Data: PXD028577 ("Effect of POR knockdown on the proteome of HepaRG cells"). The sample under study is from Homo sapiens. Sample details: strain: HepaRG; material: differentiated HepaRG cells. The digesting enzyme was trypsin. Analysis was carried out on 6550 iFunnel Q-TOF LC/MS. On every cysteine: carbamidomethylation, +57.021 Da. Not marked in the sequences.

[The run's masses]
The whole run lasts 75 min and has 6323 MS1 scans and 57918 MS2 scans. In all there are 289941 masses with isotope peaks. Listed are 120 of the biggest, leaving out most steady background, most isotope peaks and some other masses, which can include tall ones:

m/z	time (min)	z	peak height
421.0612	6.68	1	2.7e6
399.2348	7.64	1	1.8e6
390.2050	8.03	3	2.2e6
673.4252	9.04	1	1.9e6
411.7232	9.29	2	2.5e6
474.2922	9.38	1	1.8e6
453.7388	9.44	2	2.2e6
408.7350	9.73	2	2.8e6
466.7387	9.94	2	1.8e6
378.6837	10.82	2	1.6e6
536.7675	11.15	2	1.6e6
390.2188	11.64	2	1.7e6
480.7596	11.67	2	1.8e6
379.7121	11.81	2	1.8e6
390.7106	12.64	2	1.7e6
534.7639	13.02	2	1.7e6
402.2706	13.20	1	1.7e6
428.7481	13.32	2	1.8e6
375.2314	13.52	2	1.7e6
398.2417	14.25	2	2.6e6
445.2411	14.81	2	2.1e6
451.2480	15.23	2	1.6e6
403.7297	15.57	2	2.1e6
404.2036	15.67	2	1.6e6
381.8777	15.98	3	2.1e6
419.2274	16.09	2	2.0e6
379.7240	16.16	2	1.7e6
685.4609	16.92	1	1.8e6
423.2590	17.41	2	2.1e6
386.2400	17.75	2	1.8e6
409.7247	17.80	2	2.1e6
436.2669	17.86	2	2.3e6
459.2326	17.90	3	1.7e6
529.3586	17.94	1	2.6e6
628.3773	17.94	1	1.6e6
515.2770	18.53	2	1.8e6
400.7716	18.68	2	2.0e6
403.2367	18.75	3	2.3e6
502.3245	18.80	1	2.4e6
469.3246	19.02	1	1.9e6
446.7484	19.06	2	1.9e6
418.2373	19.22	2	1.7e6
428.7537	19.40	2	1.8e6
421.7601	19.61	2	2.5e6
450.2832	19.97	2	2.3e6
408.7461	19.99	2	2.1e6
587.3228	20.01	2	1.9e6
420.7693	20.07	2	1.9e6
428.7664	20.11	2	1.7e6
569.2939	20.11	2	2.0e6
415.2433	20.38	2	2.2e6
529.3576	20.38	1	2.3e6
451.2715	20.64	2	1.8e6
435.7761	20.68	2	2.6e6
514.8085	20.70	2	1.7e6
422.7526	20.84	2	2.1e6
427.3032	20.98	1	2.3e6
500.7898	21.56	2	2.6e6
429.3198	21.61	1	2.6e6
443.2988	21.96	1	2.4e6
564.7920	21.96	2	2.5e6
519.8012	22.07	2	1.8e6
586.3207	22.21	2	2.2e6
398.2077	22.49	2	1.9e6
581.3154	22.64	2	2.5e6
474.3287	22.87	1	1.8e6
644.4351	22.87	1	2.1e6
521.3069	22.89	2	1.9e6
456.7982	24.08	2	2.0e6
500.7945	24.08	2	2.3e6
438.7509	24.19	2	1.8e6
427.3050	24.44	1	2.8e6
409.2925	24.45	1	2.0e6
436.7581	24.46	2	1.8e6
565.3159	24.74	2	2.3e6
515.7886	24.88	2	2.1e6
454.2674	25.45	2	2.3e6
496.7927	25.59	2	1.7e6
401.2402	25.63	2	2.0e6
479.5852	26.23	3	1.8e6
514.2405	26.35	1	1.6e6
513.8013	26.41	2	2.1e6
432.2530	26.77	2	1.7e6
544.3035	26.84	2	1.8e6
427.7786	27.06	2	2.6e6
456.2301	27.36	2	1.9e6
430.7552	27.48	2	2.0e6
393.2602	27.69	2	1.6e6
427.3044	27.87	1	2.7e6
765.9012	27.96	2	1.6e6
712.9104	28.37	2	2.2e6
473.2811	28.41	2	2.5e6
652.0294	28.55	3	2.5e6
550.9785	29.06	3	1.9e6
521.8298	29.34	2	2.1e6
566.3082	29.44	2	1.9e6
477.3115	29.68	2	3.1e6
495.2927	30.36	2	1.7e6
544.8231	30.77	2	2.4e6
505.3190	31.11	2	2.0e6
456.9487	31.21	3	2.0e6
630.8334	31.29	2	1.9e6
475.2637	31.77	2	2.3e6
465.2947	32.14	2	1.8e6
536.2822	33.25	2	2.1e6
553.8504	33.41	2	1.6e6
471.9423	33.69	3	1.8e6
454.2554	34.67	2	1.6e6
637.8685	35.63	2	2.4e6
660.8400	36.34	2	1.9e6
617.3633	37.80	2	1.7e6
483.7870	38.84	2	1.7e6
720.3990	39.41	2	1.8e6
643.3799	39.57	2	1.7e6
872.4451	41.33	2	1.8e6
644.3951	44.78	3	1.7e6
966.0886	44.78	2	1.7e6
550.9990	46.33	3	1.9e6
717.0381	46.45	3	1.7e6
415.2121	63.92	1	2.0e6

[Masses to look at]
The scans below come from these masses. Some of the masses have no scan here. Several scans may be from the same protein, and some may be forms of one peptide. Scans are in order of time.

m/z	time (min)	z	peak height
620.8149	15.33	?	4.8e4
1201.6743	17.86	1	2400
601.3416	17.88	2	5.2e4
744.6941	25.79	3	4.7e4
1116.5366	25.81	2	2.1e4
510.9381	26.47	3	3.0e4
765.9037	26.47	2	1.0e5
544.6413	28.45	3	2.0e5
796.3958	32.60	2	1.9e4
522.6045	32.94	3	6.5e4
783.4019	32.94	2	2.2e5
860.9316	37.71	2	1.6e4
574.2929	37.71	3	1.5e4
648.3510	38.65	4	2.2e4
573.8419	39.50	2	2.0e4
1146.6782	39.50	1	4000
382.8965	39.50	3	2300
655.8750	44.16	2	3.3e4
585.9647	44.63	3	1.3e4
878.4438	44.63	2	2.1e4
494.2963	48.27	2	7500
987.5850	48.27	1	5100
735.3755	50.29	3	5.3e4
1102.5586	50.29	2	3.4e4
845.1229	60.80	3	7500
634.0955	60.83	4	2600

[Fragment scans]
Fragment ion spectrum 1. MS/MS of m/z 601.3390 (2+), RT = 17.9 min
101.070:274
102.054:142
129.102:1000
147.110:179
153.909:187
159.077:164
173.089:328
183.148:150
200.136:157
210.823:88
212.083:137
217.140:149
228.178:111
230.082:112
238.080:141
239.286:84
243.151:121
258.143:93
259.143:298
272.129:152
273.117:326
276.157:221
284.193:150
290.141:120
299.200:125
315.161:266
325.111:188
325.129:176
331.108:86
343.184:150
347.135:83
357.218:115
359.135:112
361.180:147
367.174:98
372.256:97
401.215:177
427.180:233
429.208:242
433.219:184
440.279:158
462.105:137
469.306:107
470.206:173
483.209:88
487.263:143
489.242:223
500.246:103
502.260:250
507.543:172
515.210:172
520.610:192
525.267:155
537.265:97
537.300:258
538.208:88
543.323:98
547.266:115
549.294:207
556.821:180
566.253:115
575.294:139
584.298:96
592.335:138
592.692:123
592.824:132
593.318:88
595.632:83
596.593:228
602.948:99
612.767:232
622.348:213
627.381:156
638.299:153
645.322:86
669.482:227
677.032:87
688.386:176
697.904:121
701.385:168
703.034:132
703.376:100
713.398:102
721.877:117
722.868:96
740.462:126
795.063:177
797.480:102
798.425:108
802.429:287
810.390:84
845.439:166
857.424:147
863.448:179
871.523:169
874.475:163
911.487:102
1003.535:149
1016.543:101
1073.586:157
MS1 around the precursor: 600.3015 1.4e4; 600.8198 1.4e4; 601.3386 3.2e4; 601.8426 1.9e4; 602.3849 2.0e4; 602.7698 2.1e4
Best match: KATVNLLGEEK
Conf.: 90%
Ion assignments:
102.05 imm. E
129.10 y1-H2O
200.14 b2
258.14 y2-H2O
276.16 y2
537.30 y10++
575.29 y5
592.34 parent-H2O++
592.82 parent-NH3++
627.38 b6
688.39 y6
740.46 b7
797.48 b8
802.43 y7
1073.59 y10

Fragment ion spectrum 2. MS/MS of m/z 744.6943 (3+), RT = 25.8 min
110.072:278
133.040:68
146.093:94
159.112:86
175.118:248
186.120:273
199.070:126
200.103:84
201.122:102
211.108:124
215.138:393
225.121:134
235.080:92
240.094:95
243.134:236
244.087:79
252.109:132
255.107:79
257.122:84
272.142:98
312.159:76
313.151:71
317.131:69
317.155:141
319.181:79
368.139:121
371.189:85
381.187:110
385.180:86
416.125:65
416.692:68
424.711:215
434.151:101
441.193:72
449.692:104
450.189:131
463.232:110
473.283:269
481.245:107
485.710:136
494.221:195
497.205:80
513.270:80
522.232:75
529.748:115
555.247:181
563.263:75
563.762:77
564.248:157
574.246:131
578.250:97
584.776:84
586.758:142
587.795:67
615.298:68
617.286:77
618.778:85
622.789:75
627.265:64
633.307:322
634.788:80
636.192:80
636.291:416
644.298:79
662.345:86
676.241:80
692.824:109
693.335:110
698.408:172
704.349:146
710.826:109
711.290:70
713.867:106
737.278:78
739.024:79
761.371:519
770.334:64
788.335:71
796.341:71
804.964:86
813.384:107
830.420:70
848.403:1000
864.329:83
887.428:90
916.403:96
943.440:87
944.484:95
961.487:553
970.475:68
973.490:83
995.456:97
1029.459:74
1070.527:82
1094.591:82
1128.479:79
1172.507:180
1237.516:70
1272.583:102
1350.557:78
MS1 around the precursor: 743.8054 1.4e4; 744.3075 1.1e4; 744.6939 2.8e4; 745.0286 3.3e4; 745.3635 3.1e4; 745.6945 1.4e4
Best match: ELSENSQQAANVLSGACGLQR
Conf.: 99%
Ion assignments:
175.12 y1
200.10 internal-QA
201.12 internal-LS
215.14 a2
225.12 b2-H2O
243.13 b2
257.12 internal-QQ
312.16 b3-H2O
317.16 y5++
381.19 y7++
385.18 internal-QAAN
424.71 y8++
441.19 b4-H2O
473.28 y4
481.25 y9++
555.25 b5-H2O
587.80 y11++
633.31 y5
704.35 y6
713.87 y14-H2O++
739.02 parent-NH3+++
761.37 y7
770.33 b7-H2O
788.34 b7
830.42 y16++
848.40 y8
887.43 y17++
916.40 b8
943.44 y18-NH3++
961.49 y9
995.46 y19++
1172.51 b11

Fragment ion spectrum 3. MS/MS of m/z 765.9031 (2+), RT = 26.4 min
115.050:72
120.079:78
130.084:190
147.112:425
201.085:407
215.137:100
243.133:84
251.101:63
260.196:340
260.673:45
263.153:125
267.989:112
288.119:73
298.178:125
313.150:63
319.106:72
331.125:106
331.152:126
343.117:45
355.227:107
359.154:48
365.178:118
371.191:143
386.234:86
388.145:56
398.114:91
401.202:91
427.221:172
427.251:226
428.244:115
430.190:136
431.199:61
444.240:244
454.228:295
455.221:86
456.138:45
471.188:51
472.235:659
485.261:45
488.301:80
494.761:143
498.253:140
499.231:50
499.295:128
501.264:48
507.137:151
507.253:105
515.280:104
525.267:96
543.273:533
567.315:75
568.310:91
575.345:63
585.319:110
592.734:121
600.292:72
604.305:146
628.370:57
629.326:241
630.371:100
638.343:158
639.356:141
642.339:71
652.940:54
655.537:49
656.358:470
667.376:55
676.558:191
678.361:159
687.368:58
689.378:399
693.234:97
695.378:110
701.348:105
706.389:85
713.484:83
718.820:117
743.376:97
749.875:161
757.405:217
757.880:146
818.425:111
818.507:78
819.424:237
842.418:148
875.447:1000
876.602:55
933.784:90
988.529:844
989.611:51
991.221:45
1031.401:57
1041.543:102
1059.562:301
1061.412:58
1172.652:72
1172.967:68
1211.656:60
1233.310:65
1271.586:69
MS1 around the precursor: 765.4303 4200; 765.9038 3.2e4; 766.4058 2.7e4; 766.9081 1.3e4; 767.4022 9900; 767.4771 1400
Best match: ASAELALGENSEVLK
Conf.: 99%
Ion assignments:
130.08 y1-NH3
147.11 y1
201.09 internal-AE
215.14 internal-EL-CO
243.13 internal-EL
260.20 y2
288.12 internal-SAE
331.13 internal-ENS
359.15 b4
371.19 internal-ALGE
388.15 internal-GENS
401.20 y7-NH3++
427.25 internal-ELAL
430.19 internal-NSEV
444.24 a5
454.23 b5-H2O
472.24 b5
488.30 y4
494.76 y9++
515.28 a6
525.27 b6-H2O
543.27 b6
575.35 y5
638.34 b7-H2O
642.34 y12-H2O++
656.36 b7
678.36 y13-NH3++
689.38 y6
695.38 b8-H2O
757.41 parent-NH3++
818.43 y7
842.42 b9
875.45 y8
988.53 y9
1041.54 y10-H2O
1059.56 y10
1172.65 y11
1271.59 b13

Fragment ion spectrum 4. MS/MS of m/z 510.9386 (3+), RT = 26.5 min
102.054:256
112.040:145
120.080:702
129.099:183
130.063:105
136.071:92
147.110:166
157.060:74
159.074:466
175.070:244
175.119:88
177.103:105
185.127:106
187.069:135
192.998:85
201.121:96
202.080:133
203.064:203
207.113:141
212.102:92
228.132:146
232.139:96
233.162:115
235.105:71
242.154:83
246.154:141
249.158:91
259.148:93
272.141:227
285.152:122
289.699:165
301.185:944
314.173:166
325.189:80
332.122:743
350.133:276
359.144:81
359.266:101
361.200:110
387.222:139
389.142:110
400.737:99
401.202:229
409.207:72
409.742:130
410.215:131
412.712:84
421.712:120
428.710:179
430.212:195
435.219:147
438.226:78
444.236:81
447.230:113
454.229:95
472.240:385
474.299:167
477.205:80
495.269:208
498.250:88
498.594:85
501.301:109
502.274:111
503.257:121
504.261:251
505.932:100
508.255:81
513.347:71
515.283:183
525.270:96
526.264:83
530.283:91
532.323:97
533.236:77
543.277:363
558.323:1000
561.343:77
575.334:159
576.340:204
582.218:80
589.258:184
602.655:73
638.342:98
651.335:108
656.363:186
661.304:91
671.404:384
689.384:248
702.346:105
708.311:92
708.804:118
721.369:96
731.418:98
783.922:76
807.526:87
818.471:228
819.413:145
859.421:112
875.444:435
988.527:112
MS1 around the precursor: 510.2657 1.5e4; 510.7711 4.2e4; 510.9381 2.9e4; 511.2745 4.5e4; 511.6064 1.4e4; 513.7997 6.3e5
The same neutral mass as scan 3, in a different charge state and at about the same time. Recurring here: that scan's b5, b6, b7, y1, y5, y6, y8 and y9.
Best match: ASAELALGENSEVLK
Conf.: 99%
Ion assignments:
102.05 imm. E
147.11 y1
159.07 b2
212.10 b3-H2O
359.27 y3
401.20 y7-NH3++
438.23 y8++
454.23 b5-H2O
472.24 b5
515.28 a6
525.27 b6-H2O
530.28 y10++
543.28 b6
558.32 y5-NH3
575.33 y5
638.34 b7-H2O
656.36 b7
689.38 y6
721.37 y14-H2O++
875.44 y8
988.53 y9
Probably co-isolated: DSFLGSIPGK/2 at m/z 510.77, with y3 301.19, b3 350.13, y5 501.30, y7 671.40, y8 818.47

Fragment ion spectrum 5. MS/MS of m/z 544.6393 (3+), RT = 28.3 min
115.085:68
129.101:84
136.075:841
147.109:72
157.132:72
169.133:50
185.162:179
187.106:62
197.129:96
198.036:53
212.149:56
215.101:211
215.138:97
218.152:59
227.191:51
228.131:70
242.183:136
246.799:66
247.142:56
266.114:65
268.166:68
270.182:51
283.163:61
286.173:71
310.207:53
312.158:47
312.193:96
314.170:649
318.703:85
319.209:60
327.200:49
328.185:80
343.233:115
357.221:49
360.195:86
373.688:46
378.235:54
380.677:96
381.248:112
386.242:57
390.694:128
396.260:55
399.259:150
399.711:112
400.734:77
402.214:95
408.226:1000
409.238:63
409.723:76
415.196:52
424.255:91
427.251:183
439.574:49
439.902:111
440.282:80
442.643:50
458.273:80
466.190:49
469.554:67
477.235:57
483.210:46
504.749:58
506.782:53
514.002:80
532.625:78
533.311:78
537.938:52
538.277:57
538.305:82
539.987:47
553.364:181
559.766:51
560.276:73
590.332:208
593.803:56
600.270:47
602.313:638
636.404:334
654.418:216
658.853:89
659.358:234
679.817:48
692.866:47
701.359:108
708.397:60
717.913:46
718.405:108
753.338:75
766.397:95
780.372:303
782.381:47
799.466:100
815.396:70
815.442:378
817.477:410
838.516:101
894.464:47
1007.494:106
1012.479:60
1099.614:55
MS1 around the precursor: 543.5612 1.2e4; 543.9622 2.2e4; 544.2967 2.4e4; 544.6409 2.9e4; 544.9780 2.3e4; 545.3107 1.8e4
Best match: KLTPITYPQGLAMAK
Conf.: 90%
Ion assignments:
129.10 y1-H2O
136.08 imm. Y
218.15 y2
242.18 b2
312.19 internal-LTP
318.70 b6-H2O++
343.23 b3
399.71 y8-NH3++
400.73 b7-NH3++
402.21 y4-H2O
408.23 y8++
409.24 b7++
440.28 b4
533.31 y5
553.36 b5
590.33 y6
636.40 b6-H2O
654.42 b6
701.36 y7-NH3
718.41 y7
799.47 b7-H2O
815.44 y8
817.48 b7
1099.61 b10

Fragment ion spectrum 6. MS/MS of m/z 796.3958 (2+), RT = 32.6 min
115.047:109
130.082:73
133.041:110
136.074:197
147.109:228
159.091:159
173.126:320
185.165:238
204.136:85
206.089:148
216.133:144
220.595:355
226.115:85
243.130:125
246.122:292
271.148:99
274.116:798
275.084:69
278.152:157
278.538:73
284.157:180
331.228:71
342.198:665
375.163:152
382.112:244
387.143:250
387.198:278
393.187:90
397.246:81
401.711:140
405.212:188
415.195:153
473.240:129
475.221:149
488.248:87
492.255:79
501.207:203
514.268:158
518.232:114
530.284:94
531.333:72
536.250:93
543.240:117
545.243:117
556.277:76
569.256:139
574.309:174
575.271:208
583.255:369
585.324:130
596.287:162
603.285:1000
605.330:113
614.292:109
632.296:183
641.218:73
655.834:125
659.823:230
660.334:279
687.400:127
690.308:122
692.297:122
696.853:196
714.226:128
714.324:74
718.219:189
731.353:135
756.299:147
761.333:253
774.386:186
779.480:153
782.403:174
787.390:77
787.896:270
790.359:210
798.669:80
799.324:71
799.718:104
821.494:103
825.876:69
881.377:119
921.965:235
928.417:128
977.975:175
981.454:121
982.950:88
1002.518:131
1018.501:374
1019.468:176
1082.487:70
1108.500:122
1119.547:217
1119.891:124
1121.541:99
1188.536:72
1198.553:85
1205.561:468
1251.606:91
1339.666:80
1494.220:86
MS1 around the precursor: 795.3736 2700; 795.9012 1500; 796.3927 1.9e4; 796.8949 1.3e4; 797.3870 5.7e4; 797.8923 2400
Best match: VLEMTSEDLENALK
Conf.: 99%
Ion assignments:
147.11 y1
185.17 a2
331.23 y3
342.20 b3
401.71 y7++
473.24 b4
556.28 b5-H2O
574.31 y5
687.40 y6
690.31 y12++
787.39 parent-H2O++
787.90 parent-NH3++
790.36 b7
1018.50 y9
1119.55 y10

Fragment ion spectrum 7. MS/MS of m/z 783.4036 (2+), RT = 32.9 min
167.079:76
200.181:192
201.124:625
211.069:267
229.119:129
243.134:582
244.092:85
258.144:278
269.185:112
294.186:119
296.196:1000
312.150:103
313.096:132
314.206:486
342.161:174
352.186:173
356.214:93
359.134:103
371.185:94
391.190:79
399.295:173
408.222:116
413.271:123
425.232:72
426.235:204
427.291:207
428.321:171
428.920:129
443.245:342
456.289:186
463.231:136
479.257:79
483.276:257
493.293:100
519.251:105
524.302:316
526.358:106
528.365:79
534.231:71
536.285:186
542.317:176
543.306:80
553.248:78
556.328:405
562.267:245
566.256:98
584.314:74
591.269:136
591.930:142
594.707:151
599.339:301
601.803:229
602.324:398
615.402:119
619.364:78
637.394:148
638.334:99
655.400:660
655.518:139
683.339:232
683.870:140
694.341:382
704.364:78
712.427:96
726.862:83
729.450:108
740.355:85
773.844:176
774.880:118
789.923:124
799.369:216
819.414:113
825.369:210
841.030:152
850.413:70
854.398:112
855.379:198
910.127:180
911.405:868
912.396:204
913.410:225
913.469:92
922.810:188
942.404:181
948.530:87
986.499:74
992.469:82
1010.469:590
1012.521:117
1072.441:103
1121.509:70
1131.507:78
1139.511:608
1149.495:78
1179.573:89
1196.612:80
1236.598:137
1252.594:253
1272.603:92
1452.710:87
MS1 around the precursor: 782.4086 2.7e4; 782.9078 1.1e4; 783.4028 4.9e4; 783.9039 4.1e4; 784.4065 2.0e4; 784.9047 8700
Best match: LSLLEVGCGTGANFK
Conf.: 99%
Ion assignments:
201.12 b2
229.12 internal-EV
243.13 internal-LE
294.19 y2
296.20 b3-H2O
314.21 b3
356.21 internal-LLE
391.19 y3-NH3
399.30 a4
408.22 y3
427.29 b4
443.25 internal-SLLE
479.26 y4
519.25 y5-NH3
536.29 y5
556.33 b5
637.39 b6-H2O
655.40 b6
683.34 y13++
694.34 y7
712.43 b7
726.86 y14++
774.88 parent-NH3++
854.40 y8
911.41 y9
992.47 y10-H2O
1010.47 y10
1012.52 b10-H2O
1121.51 y11-H2O
1139.51 y11
1252.59 y12
1272.60 b13
1452.71 y14

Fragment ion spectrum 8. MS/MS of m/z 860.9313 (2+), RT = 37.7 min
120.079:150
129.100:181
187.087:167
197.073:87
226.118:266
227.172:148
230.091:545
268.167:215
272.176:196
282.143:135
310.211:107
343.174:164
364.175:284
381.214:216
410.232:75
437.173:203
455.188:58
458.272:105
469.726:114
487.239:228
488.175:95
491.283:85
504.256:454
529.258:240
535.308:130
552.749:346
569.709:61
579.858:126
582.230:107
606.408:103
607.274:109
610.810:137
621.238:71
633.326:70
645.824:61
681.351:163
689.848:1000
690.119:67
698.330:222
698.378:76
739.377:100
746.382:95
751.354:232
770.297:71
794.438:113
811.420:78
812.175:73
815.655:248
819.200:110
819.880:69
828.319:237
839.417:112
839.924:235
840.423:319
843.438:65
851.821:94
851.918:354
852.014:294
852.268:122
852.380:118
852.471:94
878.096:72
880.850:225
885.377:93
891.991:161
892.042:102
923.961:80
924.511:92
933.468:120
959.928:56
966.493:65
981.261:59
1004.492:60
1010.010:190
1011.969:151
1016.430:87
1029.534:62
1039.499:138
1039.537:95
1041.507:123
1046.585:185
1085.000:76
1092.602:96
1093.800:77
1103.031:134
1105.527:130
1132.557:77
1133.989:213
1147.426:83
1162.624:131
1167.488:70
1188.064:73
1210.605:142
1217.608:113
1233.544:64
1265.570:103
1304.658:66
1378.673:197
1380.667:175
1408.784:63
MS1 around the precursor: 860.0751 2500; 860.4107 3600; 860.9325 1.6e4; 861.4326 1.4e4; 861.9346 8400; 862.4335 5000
Best match: [+43.0058]-WLPQNDLLGHPMTR
Conf.: 90%
Ion assignments:
230.09 b1
343.17 b2
455.19 internal-PQND
487.24 y4-NH3
504.26 y4
681.35 internal-PQNDLL
689.85 y12++
698.33 y6
746.38 y13++
811.42 y7
851.92 parent-H2O++
924.51 y8
1039.54 y9
1217.61 b10
1378.67 y12

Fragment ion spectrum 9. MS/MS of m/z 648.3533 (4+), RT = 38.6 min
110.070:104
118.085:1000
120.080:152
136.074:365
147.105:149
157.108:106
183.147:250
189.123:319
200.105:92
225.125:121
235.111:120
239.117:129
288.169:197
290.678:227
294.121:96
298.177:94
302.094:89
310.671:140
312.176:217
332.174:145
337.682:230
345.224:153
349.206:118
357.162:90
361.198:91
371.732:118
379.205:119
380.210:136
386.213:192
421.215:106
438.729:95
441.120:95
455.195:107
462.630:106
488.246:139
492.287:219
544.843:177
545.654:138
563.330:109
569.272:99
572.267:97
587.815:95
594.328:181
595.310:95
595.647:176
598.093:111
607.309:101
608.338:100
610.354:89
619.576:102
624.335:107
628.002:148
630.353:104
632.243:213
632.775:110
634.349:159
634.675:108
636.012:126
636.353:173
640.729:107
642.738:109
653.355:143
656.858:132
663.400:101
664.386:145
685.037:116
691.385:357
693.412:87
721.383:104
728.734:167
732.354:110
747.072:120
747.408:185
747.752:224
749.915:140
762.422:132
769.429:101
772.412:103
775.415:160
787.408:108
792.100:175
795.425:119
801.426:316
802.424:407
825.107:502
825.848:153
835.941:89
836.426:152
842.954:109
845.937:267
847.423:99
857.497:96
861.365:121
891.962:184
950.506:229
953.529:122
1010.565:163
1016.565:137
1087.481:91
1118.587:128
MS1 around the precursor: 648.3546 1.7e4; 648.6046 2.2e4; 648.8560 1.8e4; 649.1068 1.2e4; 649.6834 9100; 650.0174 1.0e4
Best match: LQHIQAPLSWELVRPHIYGYAV
Conf.: 90%
Ion assignments:
110.07 imm. H
118.09 y1
136.07 imm. Y
189.12 y2
225.13 b2-NH3
298.18 internal-PLS
337.68 b6-NH3++
361.20 b3-H2O
379.21 b3
386.21 b7-NH3++
492.29 b4
572.27 y5
587.82 b10++
636.01 b16+++
691.39 b6
747.07 b19+++
747.41 b19+++ isotope
749.92 b13-NH3++
801.43 b20+++
825.11 b21+++
836.43 y14-H2O++
950.51 y16++
953.53 b16++

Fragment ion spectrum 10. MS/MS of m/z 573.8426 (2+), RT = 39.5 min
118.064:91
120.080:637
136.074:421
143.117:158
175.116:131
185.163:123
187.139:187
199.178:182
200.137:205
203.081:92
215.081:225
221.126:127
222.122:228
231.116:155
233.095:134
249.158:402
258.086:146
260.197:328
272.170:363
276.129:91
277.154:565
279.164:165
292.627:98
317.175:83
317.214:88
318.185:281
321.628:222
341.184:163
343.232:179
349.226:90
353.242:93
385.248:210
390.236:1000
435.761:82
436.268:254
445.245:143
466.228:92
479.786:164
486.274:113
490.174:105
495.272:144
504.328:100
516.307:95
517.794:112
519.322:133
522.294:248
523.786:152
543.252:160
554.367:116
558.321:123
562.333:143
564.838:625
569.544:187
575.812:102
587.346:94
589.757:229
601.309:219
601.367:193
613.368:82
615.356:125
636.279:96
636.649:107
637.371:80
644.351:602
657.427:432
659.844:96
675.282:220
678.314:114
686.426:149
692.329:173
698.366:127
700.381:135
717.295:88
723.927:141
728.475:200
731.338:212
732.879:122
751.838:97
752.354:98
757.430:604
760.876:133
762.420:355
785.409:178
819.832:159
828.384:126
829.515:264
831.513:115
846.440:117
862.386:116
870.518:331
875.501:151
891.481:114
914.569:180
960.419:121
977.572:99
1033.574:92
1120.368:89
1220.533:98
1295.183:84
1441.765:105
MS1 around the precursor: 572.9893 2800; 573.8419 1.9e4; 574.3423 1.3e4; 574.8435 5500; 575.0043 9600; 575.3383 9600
Best match: LYLIQMIPR
Conf.: 90%
Ion assignments:
136.07 imm. Y
175.12 y1
249.16 a2
272.17 y2
277.15 b2
385.25 y3
390.24 b3
435.76 y7++
486.27 internal-LIQM
564.84 parent-H2O++
613.37 b5-H2O
644.35 y5
757.43 y6
762.42 b6
870.52 y7
875.50 b7
1033.57 y8

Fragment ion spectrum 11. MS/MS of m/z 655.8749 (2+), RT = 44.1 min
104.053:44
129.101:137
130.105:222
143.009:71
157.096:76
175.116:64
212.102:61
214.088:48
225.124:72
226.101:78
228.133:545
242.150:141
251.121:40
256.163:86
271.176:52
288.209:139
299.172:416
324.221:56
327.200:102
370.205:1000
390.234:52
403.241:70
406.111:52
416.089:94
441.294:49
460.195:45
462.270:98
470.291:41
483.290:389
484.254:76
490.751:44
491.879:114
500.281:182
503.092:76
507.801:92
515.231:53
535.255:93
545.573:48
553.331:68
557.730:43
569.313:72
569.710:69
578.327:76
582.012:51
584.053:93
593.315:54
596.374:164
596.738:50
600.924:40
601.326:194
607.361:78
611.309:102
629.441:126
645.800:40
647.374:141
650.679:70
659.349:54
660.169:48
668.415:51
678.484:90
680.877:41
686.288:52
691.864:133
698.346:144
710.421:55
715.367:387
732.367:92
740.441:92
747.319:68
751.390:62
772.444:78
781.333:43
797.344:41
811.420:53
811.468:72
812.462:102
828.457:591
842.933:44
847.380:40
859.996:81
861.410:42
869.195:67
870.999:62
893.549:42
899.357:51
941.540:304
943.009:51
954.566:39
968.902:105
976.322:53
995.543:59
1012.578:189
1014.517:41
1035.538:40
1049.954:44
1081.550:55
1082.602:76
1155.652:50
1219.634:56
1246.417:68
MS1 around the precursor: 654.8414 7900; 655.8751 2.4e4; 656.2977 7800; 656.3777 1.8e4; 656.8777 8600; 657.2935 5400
Best match: [+43.0058]-IAAAILNTPDLR
Conf.: 90%
Ion assignments:
129.10 a1
157.10 b1
175.12 y1
228.13 b2
256.16 internal-AAI
271.18 a3
299.17 b3
327.20 internal-AAAI
370.21 b4
462.27 y8-H2O++
483.29 b5
500.28 y4
569.31 y11-NH3++
596.37 b6
601.33 y5
647.37 parent-NH3++
698.35 y6-NH3
710.42 b7
715.37 y6
811.42 y7-NH3
811.47 b8
828.46 y7
941.54 y8
995.54 y9-NH3
1012.58 y9

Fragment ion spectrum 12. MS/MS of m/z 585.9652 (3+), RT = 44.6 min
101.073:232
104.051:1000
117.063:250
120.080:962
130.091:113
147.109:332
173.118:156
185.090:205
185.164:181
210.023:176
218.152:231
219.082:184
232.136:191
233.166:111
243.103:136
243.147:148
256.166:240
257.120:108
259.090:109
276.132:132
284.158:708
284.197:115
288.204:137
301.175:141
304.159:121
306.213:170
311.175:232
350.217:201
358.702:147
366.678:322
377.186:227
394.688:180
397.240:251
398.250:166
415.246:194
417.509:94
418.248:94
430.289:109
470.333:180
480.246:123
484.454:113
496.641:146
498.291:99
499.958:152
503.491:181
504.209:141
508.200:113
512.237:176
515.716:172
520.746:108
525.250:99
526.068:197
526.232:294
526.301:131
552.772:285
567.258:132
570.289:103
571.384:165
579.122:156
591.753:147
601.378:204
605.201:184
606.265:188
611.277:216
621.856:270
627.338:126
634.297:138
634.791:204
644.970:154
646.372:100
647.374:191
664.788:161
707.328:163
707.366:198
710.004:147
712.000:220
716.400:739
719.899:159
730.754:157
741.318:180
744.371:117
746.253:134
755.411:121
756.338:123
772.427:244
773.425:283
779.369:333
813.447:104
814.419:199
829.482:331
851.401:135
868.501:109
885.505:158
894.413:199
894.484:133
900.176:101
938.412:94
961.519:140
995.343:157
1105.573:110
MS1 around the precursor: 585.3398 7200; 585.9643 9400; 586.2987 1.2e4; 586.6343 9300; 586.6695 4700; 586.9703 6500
Best match: GAFTFQGSMIDMPLLK
Conf.: 90%
Ion assignments:
101.07 a2
104.05 imm. M
120.08 imm. F
276.13 b3
358.70 y6++
377.19 b4
415.25 y7++
470.33 y4
601.38 y5
634.30 b6-H2O
716.40 y6
814.42 y14++
829.48 y7

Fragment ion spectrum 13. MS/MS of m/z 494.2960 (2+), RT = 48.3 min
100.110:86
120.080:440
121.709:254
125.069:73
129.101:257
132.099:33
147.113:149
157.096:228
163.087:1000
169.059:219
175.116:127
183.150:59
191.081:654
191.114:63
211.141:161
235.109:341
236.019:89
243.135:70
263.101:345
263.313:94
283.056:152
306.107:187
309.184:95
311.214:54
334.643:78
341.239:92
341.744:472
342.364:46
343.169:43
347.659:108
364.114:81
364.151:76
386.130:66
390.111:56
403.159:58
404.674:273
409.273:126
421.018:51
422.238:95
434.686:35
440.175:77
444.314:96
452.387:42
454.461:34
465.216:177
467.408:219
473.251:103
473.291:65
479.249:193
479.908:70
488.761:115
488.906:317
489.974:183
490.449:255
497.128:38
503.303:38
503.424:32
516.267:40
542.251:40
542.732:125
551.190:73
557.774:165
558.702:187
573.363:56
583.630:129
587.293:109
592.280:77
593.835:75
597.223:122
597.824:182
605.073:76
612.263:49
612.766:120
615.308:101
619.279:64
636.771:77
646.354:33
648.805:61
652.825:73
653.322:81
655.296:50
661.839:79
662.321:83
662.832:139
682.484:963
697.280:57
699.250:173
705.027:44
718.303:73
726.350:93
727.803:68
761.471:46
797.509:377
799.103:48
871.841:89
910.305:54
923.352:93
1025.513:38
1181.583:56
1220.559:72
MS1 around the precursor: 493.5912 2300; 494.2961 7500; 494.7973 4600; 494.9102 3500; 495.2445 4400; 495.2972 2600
Best match: [+43.0058]-FDPLVILK
Conf.: 90%
Ion assignments:
120.08 imm. F
129.10 y1-H2O
147.11 y1
163.09 a1
191.08 b1
306.11 b2
341.74 y6++
403.16 b3
615.31 b5
682.48 y6
797.51 y7

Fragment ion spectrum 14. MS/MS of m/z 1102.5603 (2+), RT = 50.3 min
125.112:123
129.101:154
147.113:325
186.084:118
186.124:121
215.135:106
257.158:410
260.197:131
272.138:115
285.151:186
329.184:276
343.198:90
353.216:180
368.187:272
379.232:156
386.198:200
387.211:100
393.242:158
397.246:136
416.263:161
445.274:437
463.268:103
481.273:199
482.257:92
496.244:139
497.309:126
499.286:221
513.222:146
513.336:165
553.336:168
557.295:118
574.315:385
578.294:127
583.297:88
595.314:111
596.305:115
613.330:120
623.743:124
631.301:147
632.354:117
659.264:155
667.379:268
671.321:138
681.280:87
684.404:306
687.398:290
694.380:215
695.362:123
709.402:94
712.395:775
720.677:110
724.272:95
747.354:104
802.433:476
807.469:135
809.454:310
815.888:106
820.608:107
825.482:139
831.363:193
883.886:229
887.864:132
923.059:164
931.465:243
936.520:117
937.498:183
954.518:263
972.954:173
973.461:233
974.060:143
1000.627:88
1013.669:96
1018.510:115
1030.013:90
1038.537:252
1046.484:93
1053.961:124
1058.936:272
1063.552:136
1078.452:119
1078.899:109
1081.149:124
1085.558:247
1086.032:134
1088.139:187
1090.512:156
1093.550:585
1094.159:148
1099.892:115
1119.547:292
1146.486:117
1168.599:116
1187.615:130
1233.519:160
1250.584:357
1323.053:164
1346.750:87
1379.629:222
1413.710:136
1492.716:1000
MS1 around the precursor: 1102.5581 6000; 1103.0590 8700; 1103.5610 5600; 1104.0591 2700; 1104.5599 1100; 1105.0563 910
Compared with scan 6, the neutral mass is about 612.33 Da heavier. Recurring here: that scan's y1, y5, y6, y9 and y10. Shifted by that mass: scan 6's b3 to 954.52 (b10 here), b4 to 1085.56 (b11 here).
Best match: GAGVTLNVLEMTSEDLENALK
Conf.: 99%
Ion assignments:
129.10 y1-H2O
147.11 y1
186.08 b3
257.16 a4
260.20 y2
285.15 b4
368.19 b5-H2O
386.20 b5
445.27 y4
481.27 b6-H2O
499.29 b6
557.30 y5-NH3
574.32 y5
595.31 b7-H2O
596.31 b7-NH3
613.33 b7
684.40 a8
687.40 y6
694.38 b8-H2O
695.36 b8-NH3
712.40 b8
802.43 y7
807.47 b9-H2O
825.48 b9
931.47 y8
936.52 b10-H2O
937.50 b10-NH3
954.52 b10
1018.51 y9
1030.01 y19-NH3++
1038.54 y19++
1085.56 b11
1093.55 parent-H2O++
1119.55 y10
1168.60 b12-H2O
1250.58 y11
1379.63 y12
1492.72 y13

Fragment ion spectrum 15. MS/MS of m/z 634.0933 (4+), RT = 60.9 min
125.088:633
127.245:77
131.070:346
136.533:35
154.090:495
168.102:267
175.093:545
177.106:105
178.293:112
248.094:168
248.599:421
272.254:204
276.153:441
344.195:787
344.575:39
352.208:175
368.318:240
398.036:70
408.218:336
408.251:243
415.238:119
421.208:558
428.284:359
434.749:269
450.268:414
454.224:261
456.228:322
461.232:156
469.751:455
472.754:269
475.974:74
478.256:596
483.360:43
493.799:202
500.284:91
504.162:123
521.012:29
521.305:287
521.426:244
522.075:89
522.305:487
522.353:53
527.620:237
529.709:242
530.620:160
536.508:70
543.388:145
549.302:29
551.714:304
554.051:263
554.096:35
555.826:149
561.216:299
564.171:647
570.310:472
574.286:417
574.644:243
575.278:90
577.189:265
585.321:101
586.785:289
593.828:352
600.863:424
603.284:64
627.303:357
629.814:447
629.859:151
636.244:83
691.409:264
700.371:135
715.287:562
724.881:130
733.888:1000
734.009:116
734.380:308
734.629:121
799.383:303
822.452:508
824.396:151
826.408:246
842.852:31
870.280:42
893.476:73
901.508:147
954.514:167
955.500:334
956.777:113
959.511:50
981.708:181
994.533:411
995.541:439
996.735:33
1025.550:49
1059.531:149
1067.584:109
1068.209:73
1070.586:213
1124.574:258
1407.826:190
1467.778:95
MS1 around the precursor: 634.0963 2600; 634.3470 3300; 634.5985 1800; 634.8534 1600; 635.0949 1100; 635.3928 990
Best match: KLEQPMNLIPFVETAMGLLNFK
Conf.: 90%
Ion assignments:
408.22 y3
421.21 b7++
521.31 y4
691.41 y6
724.88 y13-H2O++
733.89 y13++
822.45 y7
824.40 b7-NH3
893.48 y8
954.51 b8
994.53 y9
995.54 y9 isotope
1067.58 b9

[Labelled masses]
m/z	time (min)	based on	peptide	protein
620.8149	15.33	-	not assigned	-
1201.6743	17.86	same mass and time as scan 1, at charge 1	KATVNLLGEEK	REEP5
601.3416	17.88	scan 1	KATVNLLGEEK	REEP5
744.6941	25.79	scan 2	ELSENSQQAANVLSGACGLQR	ACSM2A
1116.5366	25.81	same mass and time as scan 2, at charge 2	ELSENSQQAANVLSGACGLQR	ACSM2A
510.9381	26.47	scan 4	ASAELALGENSEVLK	GOT2
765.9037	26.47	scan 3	ASAELALGENSEVLK	GOT2
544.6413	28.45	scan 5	KLTPITYPQGLAMAK	RAC1
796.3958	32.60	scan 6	VLEMTSEDLENALK	UGT1A6 (or a close relative)
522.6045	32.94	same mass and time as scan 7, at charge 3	LSLLEVGCGTGANFK	TMT1A
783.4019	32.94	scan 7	LSLLEVGCGTGANFK	TMT1A
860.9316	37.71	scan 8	[+43.0058]-WLPQNDLLGHPMTR	UGT1A6 (or a close relative)
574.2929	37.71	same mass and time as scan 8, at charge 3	[+43.0058]-WLPQNDLLGHPMTR	UGT1A6 (or a close relative)
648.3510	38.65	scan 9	LQHIQAPLSWELVRPHIYGYAV	TMT1A
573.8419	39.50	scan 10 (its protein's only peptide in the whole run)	LYLIQMIPR	TFB2M (rests on one peptide)
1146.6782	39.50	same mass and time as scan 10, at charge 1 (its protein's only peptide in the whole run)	LYLIQMIPR	TFB2M (rests on one peptide)
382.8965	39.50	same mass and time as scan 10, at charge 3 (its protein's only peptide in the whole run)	LYLIQMIPR	TFB2M (rests on one peptide)
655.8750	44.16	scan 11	[+43.0058]-IAAAILNTPDLR	GOT2
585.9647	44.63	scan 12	GAFTFQGSMIDMPLLK	CLYBL
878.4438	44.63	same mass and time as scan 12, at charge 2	GAFTFQGSMIDMPLLK	CLYBL
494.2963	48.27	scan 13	[+43.0058]-FDPLVILK	ACSM2A (or a close relative)
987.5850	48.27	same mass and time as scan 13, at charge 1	[+43.0058]-FDPLVILK	ACSM2A (or a close relative)
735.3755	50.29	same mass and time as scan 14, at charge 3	GAGVTLNVLEMTSEDLENALK	UGT1A6 (or a close relative)
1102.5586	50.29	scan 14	GAGVTLNVLEMTSEDLENALK	UGT1A6 (or a close relative)
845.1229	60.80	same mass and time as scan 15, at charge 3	KLEQPMNLIPFVETAMGLLNFK	CLYBL
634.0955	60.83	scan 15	KLEQPMNLIPFVETAMGLLNFK	CLYBL

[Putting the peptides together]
- Scans 2 and 13: 2 peptides of Acyl-coenzyme A synthetase ACSM2A, mitochondrial (ACSM2A, Q08AH3). These scans cover residues 85-105 and 291-298 of its 577 residues. 1 of the peptides could also come from a close relative.
- Scans 3, 4 and 11: 2 peptides of Aspartate aminotransferase, mitochondrial (GOT2, P00505). These scans cover residues 108-122 and 326-337 of its 430 residues.
- Scans 6, 8 and 14: 3 peptides of UDP-glucuronosyltransferase 1A6 (UGT1A6, P19224). These scans cover residues 353-366 and 407-427 of its 532 residues. Each could also come from a close relative.
- Scans 7 and 9: 2 peptides of Thiol S-methyltransferase TMT1A (TMT1A, Q9H8H3). These scans cover residues 72-86 and 222-243 of its 244 residues.
- Scans 12 and 15: 2 peptides of Citramalyl-CoA lyase, mitochondrial (CLYBL, Q8N0X4). These scans cover residues 159-180 and 310-325 of its 340 residues.